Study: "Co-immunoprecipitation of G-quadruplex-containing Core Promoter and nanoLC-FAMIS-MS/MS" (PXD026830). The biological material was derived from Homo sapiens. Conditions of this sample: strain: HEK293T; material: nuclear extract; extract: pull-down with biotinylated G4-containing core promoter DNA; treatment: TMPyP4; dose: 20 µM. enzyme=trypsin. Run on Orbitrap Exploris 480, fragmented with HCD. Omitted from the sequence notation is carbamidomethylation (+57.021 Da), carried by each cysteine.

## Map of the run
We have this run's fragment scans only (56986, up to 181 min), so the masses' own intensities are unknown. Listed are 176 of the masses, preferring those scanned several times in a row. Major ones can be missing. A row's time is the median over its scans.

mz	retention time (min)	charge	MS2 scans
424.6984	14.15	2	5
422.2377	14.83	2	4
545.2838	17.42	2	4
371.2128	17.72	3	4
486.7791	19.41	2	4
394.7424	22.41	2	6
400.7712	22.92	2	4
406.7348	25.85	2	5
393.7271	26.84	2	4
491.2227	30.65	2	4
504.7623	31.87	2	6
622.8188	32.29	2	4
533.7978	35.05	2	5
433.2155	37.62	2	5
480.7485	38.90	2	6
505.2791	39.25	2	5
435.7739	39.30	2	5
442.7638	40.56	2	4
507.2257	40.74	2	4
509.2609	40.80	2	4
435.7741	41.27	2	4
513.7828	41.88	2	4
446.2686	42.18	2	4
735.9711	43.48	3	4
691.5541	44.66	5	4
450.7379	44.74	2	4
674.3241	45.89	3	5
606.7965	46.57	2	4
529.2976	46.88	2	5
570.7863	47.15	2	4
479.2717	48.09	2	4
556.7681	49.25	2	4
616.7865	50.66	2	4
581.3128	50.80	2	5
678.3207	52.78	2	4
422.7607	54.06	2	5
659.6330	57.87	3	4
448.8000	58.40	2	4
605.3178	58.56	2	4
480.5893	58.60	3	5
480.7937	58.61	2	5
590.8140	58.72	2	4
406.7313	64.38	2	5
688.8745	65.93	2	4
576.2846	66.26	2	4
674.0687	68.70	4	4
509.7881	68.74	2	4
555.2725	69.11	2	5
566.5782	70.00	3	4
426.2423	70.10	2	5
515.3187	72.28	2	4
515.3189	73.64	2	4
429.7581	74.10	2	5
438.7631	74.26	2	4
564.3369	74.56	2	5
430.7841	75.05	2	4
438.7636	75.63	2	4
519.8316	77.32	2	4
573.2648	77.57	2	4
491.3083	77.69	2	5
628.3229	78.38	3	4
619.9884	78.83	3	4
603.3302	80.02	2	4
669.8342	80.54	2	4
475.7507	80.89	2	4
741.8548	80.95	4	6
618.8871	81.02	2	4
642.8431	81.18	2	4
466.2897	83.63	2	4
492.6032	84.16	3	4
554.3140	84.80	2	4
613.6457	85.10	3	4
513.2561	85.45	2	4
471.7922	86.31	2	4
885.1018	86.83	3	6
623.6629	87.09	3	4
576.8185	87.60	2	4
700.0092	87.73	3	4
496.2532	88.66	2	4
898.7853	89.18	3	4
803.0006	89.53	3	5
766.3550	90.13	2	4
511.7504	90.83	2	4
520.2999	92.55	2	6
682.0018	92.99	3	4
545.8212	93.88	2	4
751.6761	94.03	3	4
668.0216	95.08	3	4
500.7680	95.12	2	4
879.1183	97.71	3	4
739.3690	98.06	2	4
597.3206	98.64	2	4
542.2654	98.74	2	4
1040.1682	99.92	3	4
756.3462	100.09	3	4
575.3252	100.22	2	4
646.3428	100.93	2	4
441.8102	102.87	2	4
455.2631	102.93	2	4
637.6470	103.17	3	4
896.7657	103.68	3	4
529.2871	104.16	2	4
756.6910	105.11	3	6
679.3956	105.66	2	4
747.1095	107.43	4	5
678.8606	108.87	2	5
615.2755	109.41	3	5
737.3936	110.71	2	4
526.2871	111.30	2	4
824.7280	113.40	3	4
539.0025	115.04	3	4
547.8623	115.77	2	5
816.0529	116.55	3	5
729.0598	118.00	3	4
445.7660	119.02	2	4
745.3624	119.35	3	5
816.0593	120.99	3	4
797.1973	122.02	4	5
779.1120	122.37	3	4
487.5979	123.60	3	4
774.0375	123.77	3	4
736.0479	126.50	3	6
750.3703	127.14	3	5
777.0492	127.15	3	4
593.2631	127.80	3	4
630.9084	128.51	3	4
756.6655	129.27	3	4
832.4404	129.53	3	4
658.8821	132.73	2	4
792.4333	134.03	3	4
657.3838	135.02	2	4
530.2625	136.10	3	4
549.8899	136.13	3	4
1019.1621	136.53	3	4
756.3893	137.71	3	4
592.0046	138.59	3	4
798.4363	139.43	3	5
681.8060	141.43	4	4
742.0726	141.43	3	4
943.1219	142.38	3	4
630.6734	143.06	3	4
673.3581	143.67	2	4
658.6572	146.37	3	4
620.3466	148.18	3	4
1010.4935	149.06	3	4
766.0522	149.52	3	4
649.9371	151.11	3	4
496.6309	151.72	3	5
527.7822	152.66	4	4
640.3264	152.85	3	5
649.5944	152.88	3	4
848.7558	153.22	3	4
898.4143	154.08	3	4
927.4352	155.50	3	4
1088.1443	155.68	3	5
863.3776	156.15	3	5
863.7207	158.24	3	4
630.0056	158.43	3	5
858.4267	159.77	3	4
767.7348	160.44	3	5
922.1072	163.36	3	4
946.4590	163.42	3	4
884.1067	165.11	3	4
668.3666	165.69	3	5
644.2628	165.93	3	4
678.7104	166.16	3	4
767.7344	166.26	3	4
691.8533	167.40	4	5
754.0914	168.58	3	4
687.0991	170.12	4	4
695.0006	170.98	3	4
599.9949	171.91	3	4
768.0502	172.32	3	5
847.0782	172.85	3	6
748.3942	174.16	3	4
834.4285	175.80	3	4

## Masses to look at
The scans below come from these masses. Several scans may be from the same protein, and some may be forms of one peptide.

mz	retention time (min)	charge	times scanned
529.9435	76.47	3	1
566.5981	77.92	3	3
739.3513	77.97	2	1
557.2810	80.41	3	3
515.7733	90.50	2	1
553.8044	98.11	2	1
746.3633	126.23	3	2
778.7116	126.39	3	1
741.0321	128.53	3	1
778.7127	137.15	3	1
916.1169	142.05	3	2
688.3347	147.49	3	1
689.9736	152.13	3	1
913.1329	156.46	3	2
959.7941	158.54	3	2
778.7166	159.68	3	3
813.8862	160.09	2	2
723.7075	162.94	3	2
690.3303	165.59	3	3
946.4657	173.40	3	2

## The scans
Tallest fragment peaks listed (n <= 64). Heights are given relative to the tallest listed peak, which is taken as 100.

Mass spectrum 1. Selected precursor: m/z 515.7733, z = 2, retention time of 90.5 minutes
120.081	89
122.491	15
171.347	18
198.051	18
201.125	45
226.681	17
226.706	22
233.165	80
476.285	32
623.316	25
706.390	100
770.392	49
Labelled peaks: 120.081 (F immonium), 201.125 (int LS), 233.165 (a2), 476.285 (y4), 623.316 (y5), 706.390 (y6-CH4SO), 770.392 (y6)
Candidate: FIFM[Oxidation]LSTR
Conf.: 0.90
Source protein: SWI/SNF-related matrix-associated actin-dependent regulator of chromatin subfamily A member 1 (SMARCA1, P28370)

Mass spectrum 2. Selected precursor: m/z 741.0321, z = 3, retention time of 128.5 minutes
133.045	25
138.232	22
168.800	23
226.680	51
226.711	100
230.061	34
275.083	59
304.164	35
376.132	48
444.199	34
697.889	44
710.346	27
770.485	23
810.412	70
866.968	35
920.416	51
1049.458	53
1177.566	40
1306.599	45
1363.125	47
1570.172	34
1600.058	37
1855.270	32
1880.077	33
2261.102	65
Labelled peaks: 133.045 (a1), 275.083 (b2), 304.164 (y2), 376.132 (b3), 710.346 (y11^2), 810.412 (y13^2), 920.416 (y7), 1049.458 (y8), 1177.566 (y9), 1306.599 (y10)
Candidate: CNTLISLIEKENMEIEER
Conf.: 0.99
Source protein: SWI/SNF-related matrix-associated actin-dependent regulator of chromatin subfamily A member 1 (SMARCA1, P28370)

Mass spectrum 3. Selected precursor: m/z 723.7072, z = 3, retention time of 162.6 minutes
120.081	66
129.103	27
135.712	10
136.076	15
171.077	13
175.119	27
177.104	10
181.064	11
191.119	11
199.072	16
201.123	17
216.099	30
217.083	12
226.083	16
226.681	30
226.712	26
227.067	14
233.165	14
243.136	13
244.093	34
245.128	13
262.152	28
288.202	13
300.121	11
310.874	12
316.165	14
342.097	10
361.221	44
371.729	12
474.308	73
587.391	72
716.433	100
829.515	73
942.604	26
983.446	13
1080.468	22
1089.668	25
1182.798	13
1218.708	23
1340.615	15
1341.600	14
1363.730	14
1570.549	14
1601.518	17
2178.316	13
Labelled peaks: 120.081 (F immonium), 175.119 (y1), 199.072 (int DT-H2O), 216.099 (a2), 217.083 (int DT), 226.083 (b2-H2O), 227.067 (b2-NH3), 243.136 (int LE), 244.093 (b2), 245.128 (y2-NH3), 262.152 (y2), 342.097 (b3-NH3), 361.221 (y3), 474.308 (y4), 587.391 (y5), 716.433 (y6), 829.515 (y7), 942.604 (y8), 1080.468 (b9), 1089.668 (y9), 1218.708 (y10), 1340.615 (b11)
Candidate: NEDTTFDKEFLLELLVSR
Conf.: 0.99
Source protein: RNA helicase aquarius (AQR, O60306)

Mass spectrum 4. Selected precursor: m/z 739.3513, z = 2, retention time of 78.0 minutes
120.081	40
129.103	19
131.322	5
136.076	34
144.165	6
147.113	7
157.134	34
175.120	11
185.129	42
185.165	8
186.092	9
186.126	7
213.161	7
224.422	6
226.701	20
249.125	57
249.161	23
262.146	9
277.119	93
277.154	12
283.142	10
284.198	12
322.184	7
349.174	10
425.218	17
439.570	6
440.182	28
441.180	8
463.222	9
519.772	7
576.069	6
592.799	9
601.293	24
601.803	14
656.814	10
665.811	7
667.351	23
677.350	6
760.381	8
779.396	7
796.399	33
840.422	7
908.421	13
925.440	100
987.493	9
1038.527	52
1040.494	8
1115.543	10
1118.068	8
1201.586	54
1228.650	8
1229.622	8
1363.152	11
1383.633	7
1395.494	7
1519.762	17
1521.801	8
Labelled peaks: 120.081 (F immonium), 136.076 (Y immonium), 175.120 (y1), 249.125 (a2), 249.161 (int YI-CO), 262.146 (y2), 277.119 (b2), 277.154 (int YI), 425.218 (y3), 440.182 (b3), 463.222 (y7^2), 519.772 (y8^2), 601.293 (y9^2), 656.814 (y10-H2O^2), 665.811 (y10^2), 667.351 (y5), 796.399 (y6), 908.421 (y7-NH3), 925.440 (y7), 1038.527 (y8), 1201.586 (y9)
Candidate: FEYIEENKYSR
Conf.: 0.99
Source protein: Heterogeneous nuclear ribonucleoprotein U (HNRNPU, Q00839)

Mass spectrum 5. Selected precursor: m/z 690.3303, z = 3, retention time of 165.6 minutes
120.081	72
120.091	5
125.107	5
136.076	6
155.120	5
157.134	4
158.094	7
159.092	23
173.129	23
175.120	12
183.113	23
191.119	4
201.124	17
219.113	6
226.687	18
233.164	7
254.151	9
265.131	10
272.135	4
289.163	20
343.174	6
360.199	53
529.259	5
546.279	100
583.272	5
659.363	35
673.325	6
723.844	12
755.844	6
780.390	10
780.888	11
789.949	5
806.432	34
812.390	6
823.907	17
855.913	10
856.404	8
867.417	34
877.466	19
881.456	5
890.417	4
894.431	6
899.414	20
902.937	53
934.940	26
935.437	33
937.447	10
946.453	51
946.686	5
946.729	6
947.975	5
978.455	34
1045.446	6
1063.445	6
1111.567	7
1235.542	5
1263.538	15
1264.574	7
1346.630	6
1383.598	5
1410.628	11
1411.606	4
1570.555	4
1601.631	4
Labelled peaks: 120.081 (F immonium), 158.094 (y1-NH3), 159.092 (W immonium), 173.129 (a2), 175.120 (y1), 183.113 (b2-H2O), 191.119 (int FA-CO), 201.124 (b2), 219.113 (int FA), 254.151 (b3-H2O), 265.131 (y5-NH3^2), 272.135 (y3-NH3), 289.163 (y3), 343.174 (y4-NH3), 360.199 (y4), 529.259 (y5-NH3), 546.279 (y5), 659.363 (y6), 723.844 (y13-CH4SO^2), 755.844 (y13^2), 780.390 (y14-CH4SO^2), 780.888 (y14-CH4SO^2 13C), 806.432 (y7), 812.390 (y14^2), 823.907 (y15-CH4SO^2), 855.913 (y15^2), 867.417 (y16-CH4SO^2), 877.466 (y8), 890.417 (y16-H2O^2), 899.414 (y16^2), 902.937 (y17-CH4SO^2), 934.940 (y17^2), 935.437 (y17^2 13C), 946.453 (y18-CH4SO^2), 978.455 (y18^2), 1045.446 (b10), 1111.567 (y10), 1346.630 (b13-CH4SO), 1410.628 (b13)
Candidate: LSASSLTM[Oxidation]ESFAFLWAGGR and a sodium ion in place of a proton (+21.982 Da), position not fixed by the fragments
Conf.: 0.90
Source protein: Heterogeneous nuclear ribonucleoprotein U (HNRNPU, Q00839)

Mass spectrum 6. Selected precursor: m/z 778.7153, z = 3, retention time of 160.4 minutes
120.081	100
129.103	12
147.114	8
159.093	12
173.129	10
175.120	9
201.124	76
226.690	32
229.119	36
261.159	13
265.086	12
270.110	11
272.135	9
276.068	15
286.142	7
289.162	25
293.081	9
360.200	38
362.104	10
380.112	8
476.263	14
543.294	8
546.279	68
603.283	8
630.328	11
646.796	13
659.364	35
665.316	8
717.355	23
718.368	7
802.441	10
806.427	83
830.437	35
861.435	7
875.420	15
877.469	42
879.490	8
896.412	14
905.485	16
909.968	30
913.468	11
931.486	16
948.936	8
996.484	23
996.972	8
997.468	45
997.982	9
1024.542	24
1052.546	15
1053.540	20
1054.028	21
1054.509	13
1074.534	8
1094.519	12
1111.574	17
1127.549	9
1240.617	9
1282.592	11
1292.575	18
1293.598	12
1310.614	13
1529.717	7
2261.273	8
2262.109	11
Relative to scan 5, the neutral mass is about 265.16 Da heavier. Recurring here: that scan's y1, y3, y4, y5, y6, y7, y8 and y10.
Labelled peaks: 120.081 (F immonium), 159.093 (W immonium), 173.129 (int LS-CO), 175.120 (y1), 201.124 (int LS), 261.159 (int FL), 265.086 (int TM[Dioxidation]), 272.135 (b2), 289.162 (y3), 293.081 (int M[Dioxidation]E), 360.200 (y4), 362.104 (int M[Dioxidation]ES-H2O), 380.112 (int M[Dioxidation]ES), 543.294 (b5), 546.279 (y5), 603.283 (b11-H2O^2), 630.328 (b6), 646.796 (b12-H2O^2), 659.364 (y6), 717.355 (b7), 802.441 (a8), 806.427 (y7), 830.437 (b8), 877.469 (y8), 896.412 (y16^2), 913.468 (b9-H2O), 931.486 (b9), 1024.542 (y9), 1094.519 (b10), 1111.574 (y10), 1240.617 (y11), 1292.575 (b12-H2O)
Candidate: DRLSASSLTM[Dioxidation]ESFAFLWAGGR
Conf.: 0.90
Source protein: Heterogeneous nuclear ribonucleoprotein U (HNRNPU, Q00839)

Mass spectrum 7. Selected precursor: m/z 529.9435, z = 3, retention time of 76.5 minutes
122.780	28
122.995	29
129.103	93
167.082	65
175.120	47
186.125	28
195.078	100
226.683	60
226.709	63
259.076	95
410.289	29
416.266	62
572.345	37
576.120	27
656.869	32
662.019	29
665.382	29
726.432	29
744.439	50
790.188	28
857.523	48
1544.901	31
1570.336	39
Labelled peaks: 175.120 (y1), 195.078 (b2-CH4SO), 259.076 (b2), 416.266 (y3), 572.345 (y10^2), 656.869 (y12-NH3^2), 665.382 (y12^2), 726.432 (y6-H2O), 744.439 (y6), 857.523 (y7)
Candidate: [Gln->pyro-Glu]-QM[Oxidation]ADTGKLNTLLQR
Conf.: 0.90
Source protein: Heterogeneous nuclear ribonucleoprotein U (HNRNPU, Q00839)

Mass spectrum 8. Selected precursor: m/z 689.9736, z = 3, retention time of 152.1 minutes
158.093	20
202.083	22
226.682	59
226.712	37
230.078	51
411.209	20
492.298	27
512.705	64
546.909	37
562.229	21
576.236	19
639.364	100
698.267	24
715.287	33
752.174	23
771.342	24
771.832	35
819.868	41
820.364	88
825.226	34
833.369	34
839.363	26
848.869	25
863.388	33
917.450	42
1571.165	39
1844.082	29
Labelled peaks: 158.093 (y1-NH3), 202.083 (a2), 230.078 (b2), 492.298 (y4), 639.364 (y5), 771.342 (y14^2), 819.868 (y15^2), 863.388 (y16^2)
Candidate: NDLSPASSGNAVYDFFIGR with a calcium ion in place of two protons (+37.947 Da); the site is not settled
Conf.: 0.40
Source protein: Delta(14)-sterol reductase LBR (LBR, Q14739), if the peptide is right

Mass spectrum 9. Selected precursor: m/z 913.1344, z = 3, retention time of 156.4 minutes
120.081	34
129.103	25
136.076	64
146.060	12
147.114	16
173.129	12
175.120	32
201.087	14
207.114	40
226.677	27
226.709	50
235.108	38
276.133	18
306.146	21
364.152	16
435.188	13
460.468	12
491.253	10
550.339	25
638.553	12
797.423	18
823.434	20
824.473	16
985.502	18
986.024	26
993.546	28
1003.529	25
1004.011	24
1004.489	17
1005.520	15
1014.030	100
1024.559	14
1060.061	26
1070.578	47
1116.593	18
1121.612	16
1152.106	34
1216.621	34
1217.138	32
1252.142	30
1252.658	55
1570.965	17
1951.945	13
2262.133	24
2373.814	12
Labelled peaks: -
Candidate: not identified

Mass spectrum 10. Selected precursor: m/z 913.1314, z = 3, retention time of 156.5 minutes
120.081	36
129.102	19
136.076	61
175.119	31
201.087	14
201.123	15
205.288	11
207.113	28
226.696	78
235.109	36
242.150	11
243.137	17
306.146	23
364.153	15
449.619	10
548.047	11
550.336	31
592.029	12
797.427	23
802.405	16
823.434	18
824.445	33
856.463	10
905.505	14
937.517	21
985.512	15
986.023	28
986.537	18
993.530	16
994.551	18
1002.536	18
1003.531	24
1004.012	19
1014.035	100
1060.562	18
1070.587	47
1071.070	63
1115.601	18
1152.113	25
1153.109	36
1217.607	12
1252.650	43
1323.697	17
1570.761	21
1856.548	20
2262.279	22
Labelled peaks: -
Candidate: no peptide assigned

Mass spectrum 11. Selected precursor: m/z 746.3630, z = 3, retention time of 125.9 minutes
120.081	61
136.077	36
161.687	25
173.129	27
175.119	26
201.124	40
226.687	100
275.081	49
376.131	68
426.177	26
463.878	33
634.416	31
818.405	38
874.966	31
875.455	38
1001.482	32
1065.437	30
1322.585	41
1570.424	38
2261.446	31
Against scan 2, this peptide measures about 15.99 Da heavier. The peaks in common include that scan's b2 and b3. Shifted by that mass, divided by the ion's charge: that scan's y8 to 1065.437, y10 to 1322.585, y13^2 to 818.405.
Labelled peaks: 175.119 (y1), 275.081 (b2), 376.131 (b3), 818.405 (y13^2), 1065.437 (y8), 1322.585 (y10)
Candidate: CNTLISLIEKENM[Oxidation]EIEER
Conf.: 0.90
Source protein: SWI/SNF-related matrix-associated actin-dependent regulator of chromatin subfamily A member 1 (SMARCA1, P28370)

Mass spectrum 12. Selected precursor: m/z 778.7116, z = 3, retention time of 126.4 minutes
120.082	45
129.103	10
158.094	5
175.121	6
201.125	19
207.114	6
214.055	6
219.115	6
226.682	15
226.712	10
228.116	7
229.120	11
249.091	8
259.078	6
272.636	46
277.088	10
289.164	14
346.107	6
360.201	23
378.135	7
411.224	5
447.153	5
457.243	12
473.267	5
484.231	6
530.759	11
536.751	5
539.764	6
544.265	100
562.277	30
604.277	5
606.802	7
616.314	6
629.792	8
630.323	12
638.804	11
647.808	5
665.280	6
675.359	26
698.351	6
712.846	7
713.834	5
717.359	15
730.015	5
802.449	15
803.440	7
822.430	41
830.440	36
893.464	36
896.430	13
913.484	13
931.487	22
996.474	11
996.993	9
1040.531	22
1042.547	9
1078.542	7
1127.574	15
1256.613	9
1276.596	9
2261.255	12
Same precursor as scan 6, but 34 min earlier. A modification may sit on another residue here, which would move the fragments between the two sites. Shared peaks include scan 6's b6, b7, b8, b9, y1, y3, y4 and y16^2.
Labelled peaks: 120.082 (F immonium), 158.094 (y1-NH3), 175.121 (y1), 201.125 (int LS), 219.115 (int FA), 228.116 (b4-NH3^2), 249.091 (int TM[Oxidation]), 259.078 (int M[Oxidation]E-H2O), 277.088 (int M[Oxidation]E), 289.164 (y3), 360.201 (y4), 378.135 (int TM[Oxidation]E), 457.243 (b9-H2O^2), 530.759 (b10-H2O^2), 539.764 (b10^2), 562.277 (y5), 604.277 (b11^2), 630.323 (b6), 638.804 (b12-H2O^2), 647.808 (b12^2), 675.359 (y6), 717.359 (b7), 802.449 (a8), 822.430 (y7), 830.440 (b8), 893.464 (y8), 896.430 (y16^2), 913.484 (b9-H2O), 931.487 (b9), 1040.531 (y9), 1127.574 (y10), 1256.613 (y11), 1276.596 (b12-H2O)
Candidate: DRLSASSLTM[Oxidation]ESFAFLW[Oxidation]AGGR
Conf.: 0.90
Source protein: Heterogeneous nuclear ribonucleoprotein U (HNRNPU, Q00839)

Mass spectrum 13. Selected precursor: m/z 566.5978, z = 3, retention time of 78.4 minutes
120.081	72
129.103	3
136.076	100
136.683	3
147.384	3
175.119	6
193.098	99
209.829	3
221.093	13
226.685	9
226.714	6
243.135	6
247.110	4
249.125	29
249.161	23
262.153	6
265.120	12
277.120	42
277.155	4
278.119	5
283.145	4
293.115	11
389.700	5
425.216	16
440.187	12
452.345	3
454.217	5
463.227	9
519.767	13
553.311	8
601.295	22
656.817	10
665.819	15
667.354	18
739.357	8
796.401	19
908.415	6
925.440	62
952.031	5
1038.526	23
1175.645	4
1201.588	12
Compared with scan 4, the neutral mass is about 220.08 Da heavier. Recurring here: that scan's y6, y7, y7^2, y8, y8^2, y9, y9^2 and y10^2.
Labelled peaks: 120.081 (F immonium), 136.076 (Y immonium), 175.119 (y1), 193.098 (a2), 221.093 (b2), 243.135 (int IE), 249.125 (int FE-CO), 249.161 (int YI-CO), 262.153 (y2), 265.120 (int EY-CO), 277.120 (int FE), 277.155 (int YI), 293.115 (int EY), 389.700 (y6-H2O^2), 425.216 (y3), 454.217 (y7-H2O^2), 463.227 (y7^2), 519.767 (y8^2), 553.311 (y4), 601.295 (y9^2), 656.817 (y10-H2O^2), 665.819 (y10^2), 667.354 (y5), 739.357 (y11^2), 796.401 (y6), 908.415 (y7-NH3), 925.440 (y7), 1038.526 (y8), 1201.588 (y9)
Candidate: GYFEYIEENKYSR
Conf.: 0.99
Source protein: Heterogeneous nuclear ribonucleoprotein U (HNRNPU, Q00839)

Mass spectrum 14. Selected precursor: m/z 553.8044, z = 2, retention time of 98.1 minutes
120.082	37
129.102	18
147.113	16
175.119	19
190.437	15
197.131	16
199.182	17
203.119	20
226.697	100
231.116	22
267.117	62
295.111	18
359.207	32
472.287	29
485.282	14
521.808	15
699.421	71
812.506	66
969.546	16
Labelled peaks: 120.082 (F immonium), 175.119 (y1), 231.116 (b2-CH4SO), 267.117 (a2), 295.111 (b2), 359.207 (y3), 472.287 (y4), 521.808 (parent-CH4SO^2), 699.421 (y6), 812.506 (y7)
Candidate: M[Oxidation]FLNLLSPR
Conf.: 0.99
Source protein: GTP-binding protein 1 (GTPBP1, O00178)

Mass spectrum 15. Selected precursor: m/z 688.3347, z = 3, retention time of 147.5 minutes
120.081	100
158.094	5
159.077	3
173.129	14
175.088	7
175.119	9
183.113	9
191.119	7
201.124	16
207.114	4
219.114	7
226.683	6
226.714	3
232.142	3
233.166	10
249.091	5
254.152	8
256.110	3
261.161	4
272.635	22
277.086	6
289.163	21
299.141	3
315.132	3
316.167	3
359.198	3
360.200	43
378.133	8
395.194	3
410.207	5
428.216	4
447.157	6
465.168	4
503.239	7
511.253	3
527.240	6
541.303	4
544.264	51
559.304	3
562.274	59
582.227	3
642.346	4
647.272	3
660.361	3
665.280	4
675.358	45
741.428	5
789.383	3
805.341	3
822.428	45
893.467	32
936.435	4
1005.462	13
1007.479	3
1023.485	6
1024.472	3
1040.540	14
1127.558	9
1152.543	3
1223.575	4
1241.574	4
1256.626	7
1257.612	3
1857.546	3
Compared with scan 5, the neutral mass is about 5.99 Da lighter. The peaks in common include scan 5's b2, y1, y3 and y4.
Labelled peaks: 120.081 (F immonium), 158.094 (y1-NH3), 159.077 (int SA), 173.129 (a2), 175.119 (y1), 183.113 (b2-H2O), 191.119 (int FA-CO), 201.124 (b2), 219.114 (int FA), 232.142 (y2), 233.166 (int FL-CO), 249.091 (int TM[Oxidation]), 254.152 (b3-H2O), 261.161 (int FL), 277.086 (int M[Oxidation]E), 289.163 (y3), 316.167 (int LW[Oxidation]), 359.198 (b4), 360.200 (y4), 378.133 (int TM[Oxidation]E), 428.216 (b5-H2O), 465.168 (int TM[Oxidation]ES), 541.303 (b6-H2O), 559.304 (b6), 562.274 (y5), 642.346 (b7-H2O), 660.361 (b7), 675.358 (y6), 789.383 (b8-H2O), 822.428 (y7), 893.467 (y8), 936.435 (b9), 1005.462 (b10-H2O), 1040.540 (y9), 1127.558 (y10), 1223.575 (b12-H2O), 1241.574 (b12)
Candidate: LSASSLTM[Oxidation]ESFAFLW[Oxidation]AGGR
Conf.: 0.90
Source protein: Heterogeneous nuclear ribonucleoprotein U (HNRNPU, Q00839)

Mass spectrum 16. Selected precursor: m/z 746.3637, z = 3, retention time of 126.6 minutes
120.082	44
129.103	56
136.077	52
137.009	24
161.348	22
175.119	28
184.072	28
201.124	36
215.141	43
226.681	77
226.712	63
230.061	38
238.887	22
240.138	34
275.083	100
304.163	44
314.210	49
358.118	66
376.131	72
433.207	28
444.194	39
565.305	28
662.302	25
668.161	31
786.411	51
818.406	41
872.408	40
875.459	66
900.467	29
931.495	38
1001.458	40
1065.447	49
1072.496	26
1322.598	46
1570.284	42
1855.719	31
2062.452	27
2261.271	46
The same precursor as scan 11. Recurring here: that scan's b2, b3, y1, y10 and y13^2.
Labelled peaks: 175.119 (y1), 275.083 (b2), 304.163 (y2), 314.210 (int LIS), 358.118 (b3-H2O), 376.131 (b3), 433.207 (y3), 818.406 (y13^2), 931.495 (y15^2), 1001.458 (y8-CH4SO), 1322.598 (y10)
Candidate: CNTLISLIEKENM[Oxidation]EIEER
Conf.: 0.90
Source protein: SWI/SNF-related matrix-associated actin-dependent regulator of chromatin subfamily A member 1 (SMARCA1, P28370)

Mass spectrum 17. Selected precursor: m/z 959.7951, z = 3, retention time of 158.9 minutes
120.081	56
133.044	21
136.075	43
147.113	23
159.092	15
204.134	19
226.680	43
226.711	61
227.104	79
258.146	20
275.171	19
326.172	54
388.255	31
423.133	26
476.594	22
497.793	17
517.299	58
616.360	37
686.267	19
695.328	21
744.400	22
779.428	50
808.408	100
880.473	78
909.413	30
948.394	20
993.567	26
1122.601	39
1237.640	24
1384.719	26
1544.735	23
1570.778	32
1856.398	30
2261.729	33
Labelled peaks: 120.081 (F immonium), 133.044 (C(cam) immonium), 136.075 (Y immonium), 147.113 (y1), 227.104 (int PE), 258.146 (y2-NH3), 275.171 (y2), 326.172 (int PEV), 388.255 (y3), 423.133 (int CFD), 517.299 (y4), 616.360 (y5), 695.328 (b6), 779.428 (y6), 808.408 (b7), 880.473 (y7), 993.567 (y8), 1122.601 (y9), 1237.640 (y10), 1384.719 (y11), 1544.735 (y12)
Candidate: M[Oxidation]KGNFTLPEVAECFDEITYVELQK
Conf.: 0.99
Source protein: Heterogeneous nuclear ribonucleoprotein U (HNRNPU, Q00839)

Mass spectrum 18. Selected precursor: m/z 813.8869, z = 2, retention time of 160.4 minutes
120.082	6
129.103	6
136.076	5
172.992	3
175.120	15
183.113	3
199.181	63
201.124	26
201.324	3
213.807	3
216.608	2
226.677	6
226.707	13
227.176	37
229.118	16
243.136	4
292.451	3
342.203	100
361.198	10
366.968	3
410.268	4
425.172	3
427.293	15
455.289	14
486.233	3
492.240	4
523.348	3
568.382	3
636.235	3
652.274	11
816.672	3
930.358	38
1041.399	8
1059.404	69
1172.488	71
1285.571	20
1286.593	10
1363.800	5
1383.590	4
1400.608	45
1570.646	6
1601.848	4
Labelled peaks: 136.076 (Y immonium), 175.120 (y1), 199.181 (a2), 201.124 (int LD-CO), 227.176 (b2), 229.118 (int LD), 243.136 (int LE), 342.203 (b3), 361.198 (y2), 427.293 (a4), 455.289 (b4), 492.240 (y3), 652.274 (y4), 930.358 (y6), 1041.399 (y7-H2O), 1059.404 (y7), 1172.488 (y8), 1285.571 (y9), 1400.608 (y10)
Candidate: LLDILEDYCMWR
Conf.: 0.99
Source protein: SWI/SNF-related matrix-associated actin-dependent regulator of chromatin subfamily A member 1 (SMARCA1, P28370)

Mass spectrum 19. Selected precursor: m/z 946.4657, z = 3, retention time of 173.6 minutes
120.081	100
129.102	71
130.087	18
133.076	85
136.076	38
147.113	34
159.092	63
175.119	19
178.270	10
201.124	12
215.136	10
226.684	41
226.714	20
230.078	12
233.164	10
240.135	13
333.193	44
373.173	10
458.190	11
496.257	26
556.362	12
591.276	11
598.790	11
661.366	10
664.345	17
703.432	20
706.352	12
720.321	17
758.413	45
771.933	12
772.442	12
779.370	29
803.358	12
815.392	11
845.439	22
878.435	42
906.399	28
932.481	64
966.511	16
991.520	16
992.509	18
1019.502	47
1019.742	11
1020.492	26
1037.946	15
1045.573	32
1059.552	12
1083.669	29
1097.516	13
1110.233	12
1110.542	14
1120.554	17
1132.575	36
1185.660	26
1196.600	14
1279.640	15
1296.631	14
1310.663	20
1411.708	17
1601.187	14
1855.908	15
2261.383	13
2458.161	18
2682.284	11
Labelled peaks: 120.081 (F immonium), 129.102 (y1-H2O), 130.087 (y1-NH3), 136.076 (Y immonium), 147.113 (y1), 159.092 (W immonium), 240.135 (b2-H2O), 333.193 (y2), 373.173 (b3), 496.257 (y3), 591.276 (b5), 598.790 (y9^2), 706.352 (y11^2), 720.321 (b6), 906.399 (b7), 966.511 (y7), 1019.502 (b8), 1059.552 (y16^2), 1132.575 (b9), 1196.600 (y9), 1279.640 (b10), 1310.663 (y10), 1411.708 (y11)
Candidate: KEDFAEWLLFFTNTENKDIYWK
Conf.: 0.99
Source protein: Calcium uptake protein 2, mitochondrial (MICU2, Q8IYU8)

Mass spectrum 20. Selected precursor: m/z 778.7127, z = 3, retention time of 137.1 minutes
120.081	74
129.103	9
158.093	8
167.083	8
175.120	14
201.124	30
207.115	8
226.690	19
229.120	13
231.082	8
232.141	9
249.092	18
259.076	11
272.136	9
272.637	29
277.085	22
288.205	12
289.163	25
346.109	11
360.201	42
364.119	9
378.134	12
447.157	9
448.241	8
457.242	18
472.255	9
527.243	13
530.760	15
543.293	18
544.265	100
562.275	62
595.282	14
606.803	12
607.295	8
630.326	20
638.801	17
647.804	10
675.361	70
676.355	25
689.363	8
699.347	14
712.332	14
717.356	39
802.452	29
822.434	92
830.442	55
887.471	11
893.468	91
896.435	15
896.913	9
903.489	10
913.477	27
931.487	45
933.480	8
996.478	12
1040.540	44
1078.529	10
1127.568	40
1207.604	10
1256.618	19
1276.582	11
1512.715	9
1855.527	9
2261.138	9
The same precursor as scan 12, but 11 min later. The peaks in common include scan 12's y5, y6, y7, y8, y9, y10, y11 and y16^2.
Labelled peaks: 120.081 (F immonium), 158.093 (y1-NH3), 175.120 (y1), 201.124 (int LS), 231.082 (int TM[Oxidation]-H2O), 232.141 (y2), 249.092 (int TM[Oxidation]), 259.076 (int M[Oxidation]E-H2O), 272.136 (b2), 277.085 (int M[Oxidation]E), 289.163 (y3), 346.109 (int M[Oxidation]ES-H2O), 360.201 (y4), 364.119 (int M[Oxidation]ES), 378.134 (int TM[Oxidation]E), 457.242 (b9-H2O^2), 472.255 (b4), 530.760 (b10-H2O^2), 543.293 (b5), 562.275 (y5), 595.282 (b11-H2O^2), 630.326 (b6), 638.801 (b12-H2O^2), 647.804 (b12^2), 675.361 (y6), 689.363 (a7), 699.347 (b7-H2O), 712.332 (b13-H2O^2), 717.356 (b7), 802.452 (a8), 822.434 (y7), 830.442 (b8), 893.468 (y8), 896.435 (y16^2), 903.489 (a9), 913.477 (b9-H2O), 931.487 (b9), 1040.540 (y9), 1078.529 (b10), 1127.568 (y10), 1256.618 (y11), 1276.582 (b12-H2O), 1512.715 (b14)
Candidate: DRLSASSLTM[Oxidation]ESFAFLW[Oxidation]AGGR
Conf.: 0.90
Source protein: Heterogeneous nuclear ribonucleoprotein U (HNRNPU, Q00839)

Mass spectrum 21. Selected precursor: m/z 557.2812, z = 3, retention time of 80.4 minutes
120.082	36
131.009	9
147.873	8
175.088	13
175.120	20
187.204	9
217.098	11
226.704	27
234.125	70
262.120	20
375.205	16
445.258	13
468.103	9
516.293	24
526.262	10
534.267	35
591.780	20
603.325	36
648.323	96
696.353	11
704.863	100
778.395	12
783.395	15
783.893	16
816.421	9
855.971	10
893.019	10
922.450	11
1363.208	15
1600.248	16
Labelled peaks: 120.082 (F immonium), 175.120 (y1), 234.125 (a2), 262.120 (b2), 375.205 (b3), 445.258 (y4), 516.293 (y5), 591.780 (y11^2), 603.325 (y6), 648.323 (y12^2), 696.353 (y13-NH3^2), 704.863 (y13^2), 778.395 (y14^2)
Candidate: NFILDQTNVSAAAQR, carrying a sodium ion in place of a proton (+21.982 Da) at an undetermined site
Conf.: 0.90
Source protein: Heterogeneous nuclear ribonucleoprotein U (HNRNPU, Q00839)

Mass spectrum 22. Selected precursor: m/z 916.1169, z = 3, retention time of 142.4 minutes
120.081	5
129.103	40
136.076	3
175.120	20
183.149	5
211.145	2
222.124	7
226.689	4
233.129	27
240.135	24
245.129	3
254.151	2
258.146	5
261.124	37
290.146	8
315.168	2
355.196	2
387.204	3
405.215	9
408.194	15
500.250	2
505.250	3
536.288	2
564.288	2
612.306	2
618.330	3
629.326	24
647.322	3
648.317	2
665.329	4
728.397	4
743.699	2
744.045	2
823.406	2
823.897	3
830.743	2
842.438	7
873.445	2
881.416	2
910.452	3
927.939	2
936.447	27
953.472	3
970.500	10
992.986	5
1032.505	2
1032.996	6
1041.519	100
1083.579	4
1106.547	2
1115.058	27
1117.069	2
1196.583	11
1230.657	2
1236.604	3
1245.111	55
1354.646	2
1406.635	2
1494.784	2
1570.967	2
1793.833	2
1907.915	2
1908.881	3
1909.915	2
Labelled peaks: 120.081 (F immonium), 136.076 (Y immonium), 175.120 (y1), 183.149 (int PI-CO), 211.145 (int PI), 233.129 (int PY-CO), 240.135 (b2-H2O), 245.129 (int FP), 258.146 (b2), 261.124 (int PY), 290.146 (y2), 315.168 (y5^2), 355.196 (b3), 408.194 (int PYF), 500.250 (b4-H2O), 505.250 (int PYFP), 536.288 (int KPYF), 612.306 (y5-NH3), 618.330 (int PYFPI), 629.326 (y5), 647.322 (b5-H2O), 665.329 (b5), 728.397 (y6), 823.406 (y13^2), 842.438 (y7), 910.452 (parent-NH3^3), 927.939 (y15-NH3^2), 936.447 (y15^2), 953.472 (y8-NH3), 970.500 (y8), 992.986 (y16^2), 1032.505 (y17-H2O^2), 1032.996 (y17-NH3^2), 1041.519 (y17^2), 1083.579 (y9), 1106.547 (y18-NH3^2), 1115.058 (y18^2), 1196.583 (y19^2), 1230.657 (y10), 1236.604 (y20-NH3^2), 1245.111 (y20^2), 1494.784 (y12)
Candidate: EKPYFPIPEEYTFIQNVPLEDR with a sodium ion in place of a proton (+21.982 Da); the site is not settled
Conf.: 0.90
Source protein: Heterogeneous nuclear ribonucleoprotein U (HNRNPU, Q00839)

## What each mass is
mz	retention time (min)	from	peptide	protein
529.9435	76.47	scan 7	[Gln->pyro-Glu]-QM[Oxidation]ADTGKLNTLLQR	HNRNPU
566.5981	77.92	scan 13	GYFEYIEENKYSR	HNRNPU
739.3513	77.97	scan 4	FEYIEENKYSR	HNRNPU
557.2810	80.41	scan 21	NFILDQTNVSAAAQR with a sodium ion in place of a proton (+21.982 Da) (unlocalised)	HNRNPU
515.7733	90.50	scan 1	FIFM[Oxidation]LSTR	SMARCA1
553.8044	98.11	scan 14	M[Oxidation]FLNLLSPR	GTPBP1
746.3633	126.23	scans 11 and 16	CNTLISLIEKENM[Oxidation]EIEER	SMARCA1
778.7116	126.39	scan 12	DRLSASSLTM[Oxidation]ESFAFLW[Oxidation]AGGR	HNRNPU
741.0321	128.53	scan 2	CNTLISLIEKENMEIEER	SMARCA1
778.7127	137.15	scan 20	DRLSASSLTM[Oxidation]ESFAFLW[Oxidation]AGGR	HNRNPU
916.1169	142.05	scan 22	EKPYFPIPEEYTFIQNVPLEDR with a sodium ion in place of a proton (+21.982 Da) (unlocalised)	HNRNPU
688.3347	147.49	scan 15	LSASSLTM[Oxidation]ESFAFLW[Oxidation]AGGR	HNRNPU
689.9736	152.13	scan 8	NDLSPASSGNAVYDFFIGR with a calcium ion in place of two protons (+37.947 Da) (unlocalised) (only a guess)	LBR, if the peptide is right
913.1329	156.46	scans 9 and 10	unlabelled	-
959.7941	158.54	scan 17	M[Oxidation]KGNFTLPEVAECFDEITYVELQK	HNRNPU
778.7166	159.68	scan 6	DRLSASSLTM[Dioxidation]ESFAFLWAGGR	HNRNPU
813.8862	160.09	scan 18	LLDILEDYCMWR	SMARCA1
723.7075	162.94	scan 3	NEDTTFDKEFLLELLVSR	AQR
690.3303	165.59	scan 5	LSASSLTM[Oxidation]ESFAFLWAGGR with a sodium ion in place of a proton (+21.982 Da) (unlocalised)	HNRNPU
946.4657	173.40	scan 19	KEDFAEWLLFFTNTENKDIYWK	MICU2

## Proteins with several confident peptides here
- Scans 1, 2, 11, 16 and 18: 3 peptides of SWI/SNF-related matrix-associated actin-dependent regulator of chromatin subfamily A member 1 (SMARCA1, P28370). These scans cover residues 514-525, 556-563 and 1004-1021 of its 1042 residues.
- Scans 4, 5, 6, 7, 12, 13, 15, 17, 20, 21 and 22: 8 peptides of Heterogeneous nuclear ribonucleoprotein U (HNRNPU, Q00839). These scans cover residues 256-268, 304-324, 463-484, 545-558, 576-590 and 636-659 of its 825 residues.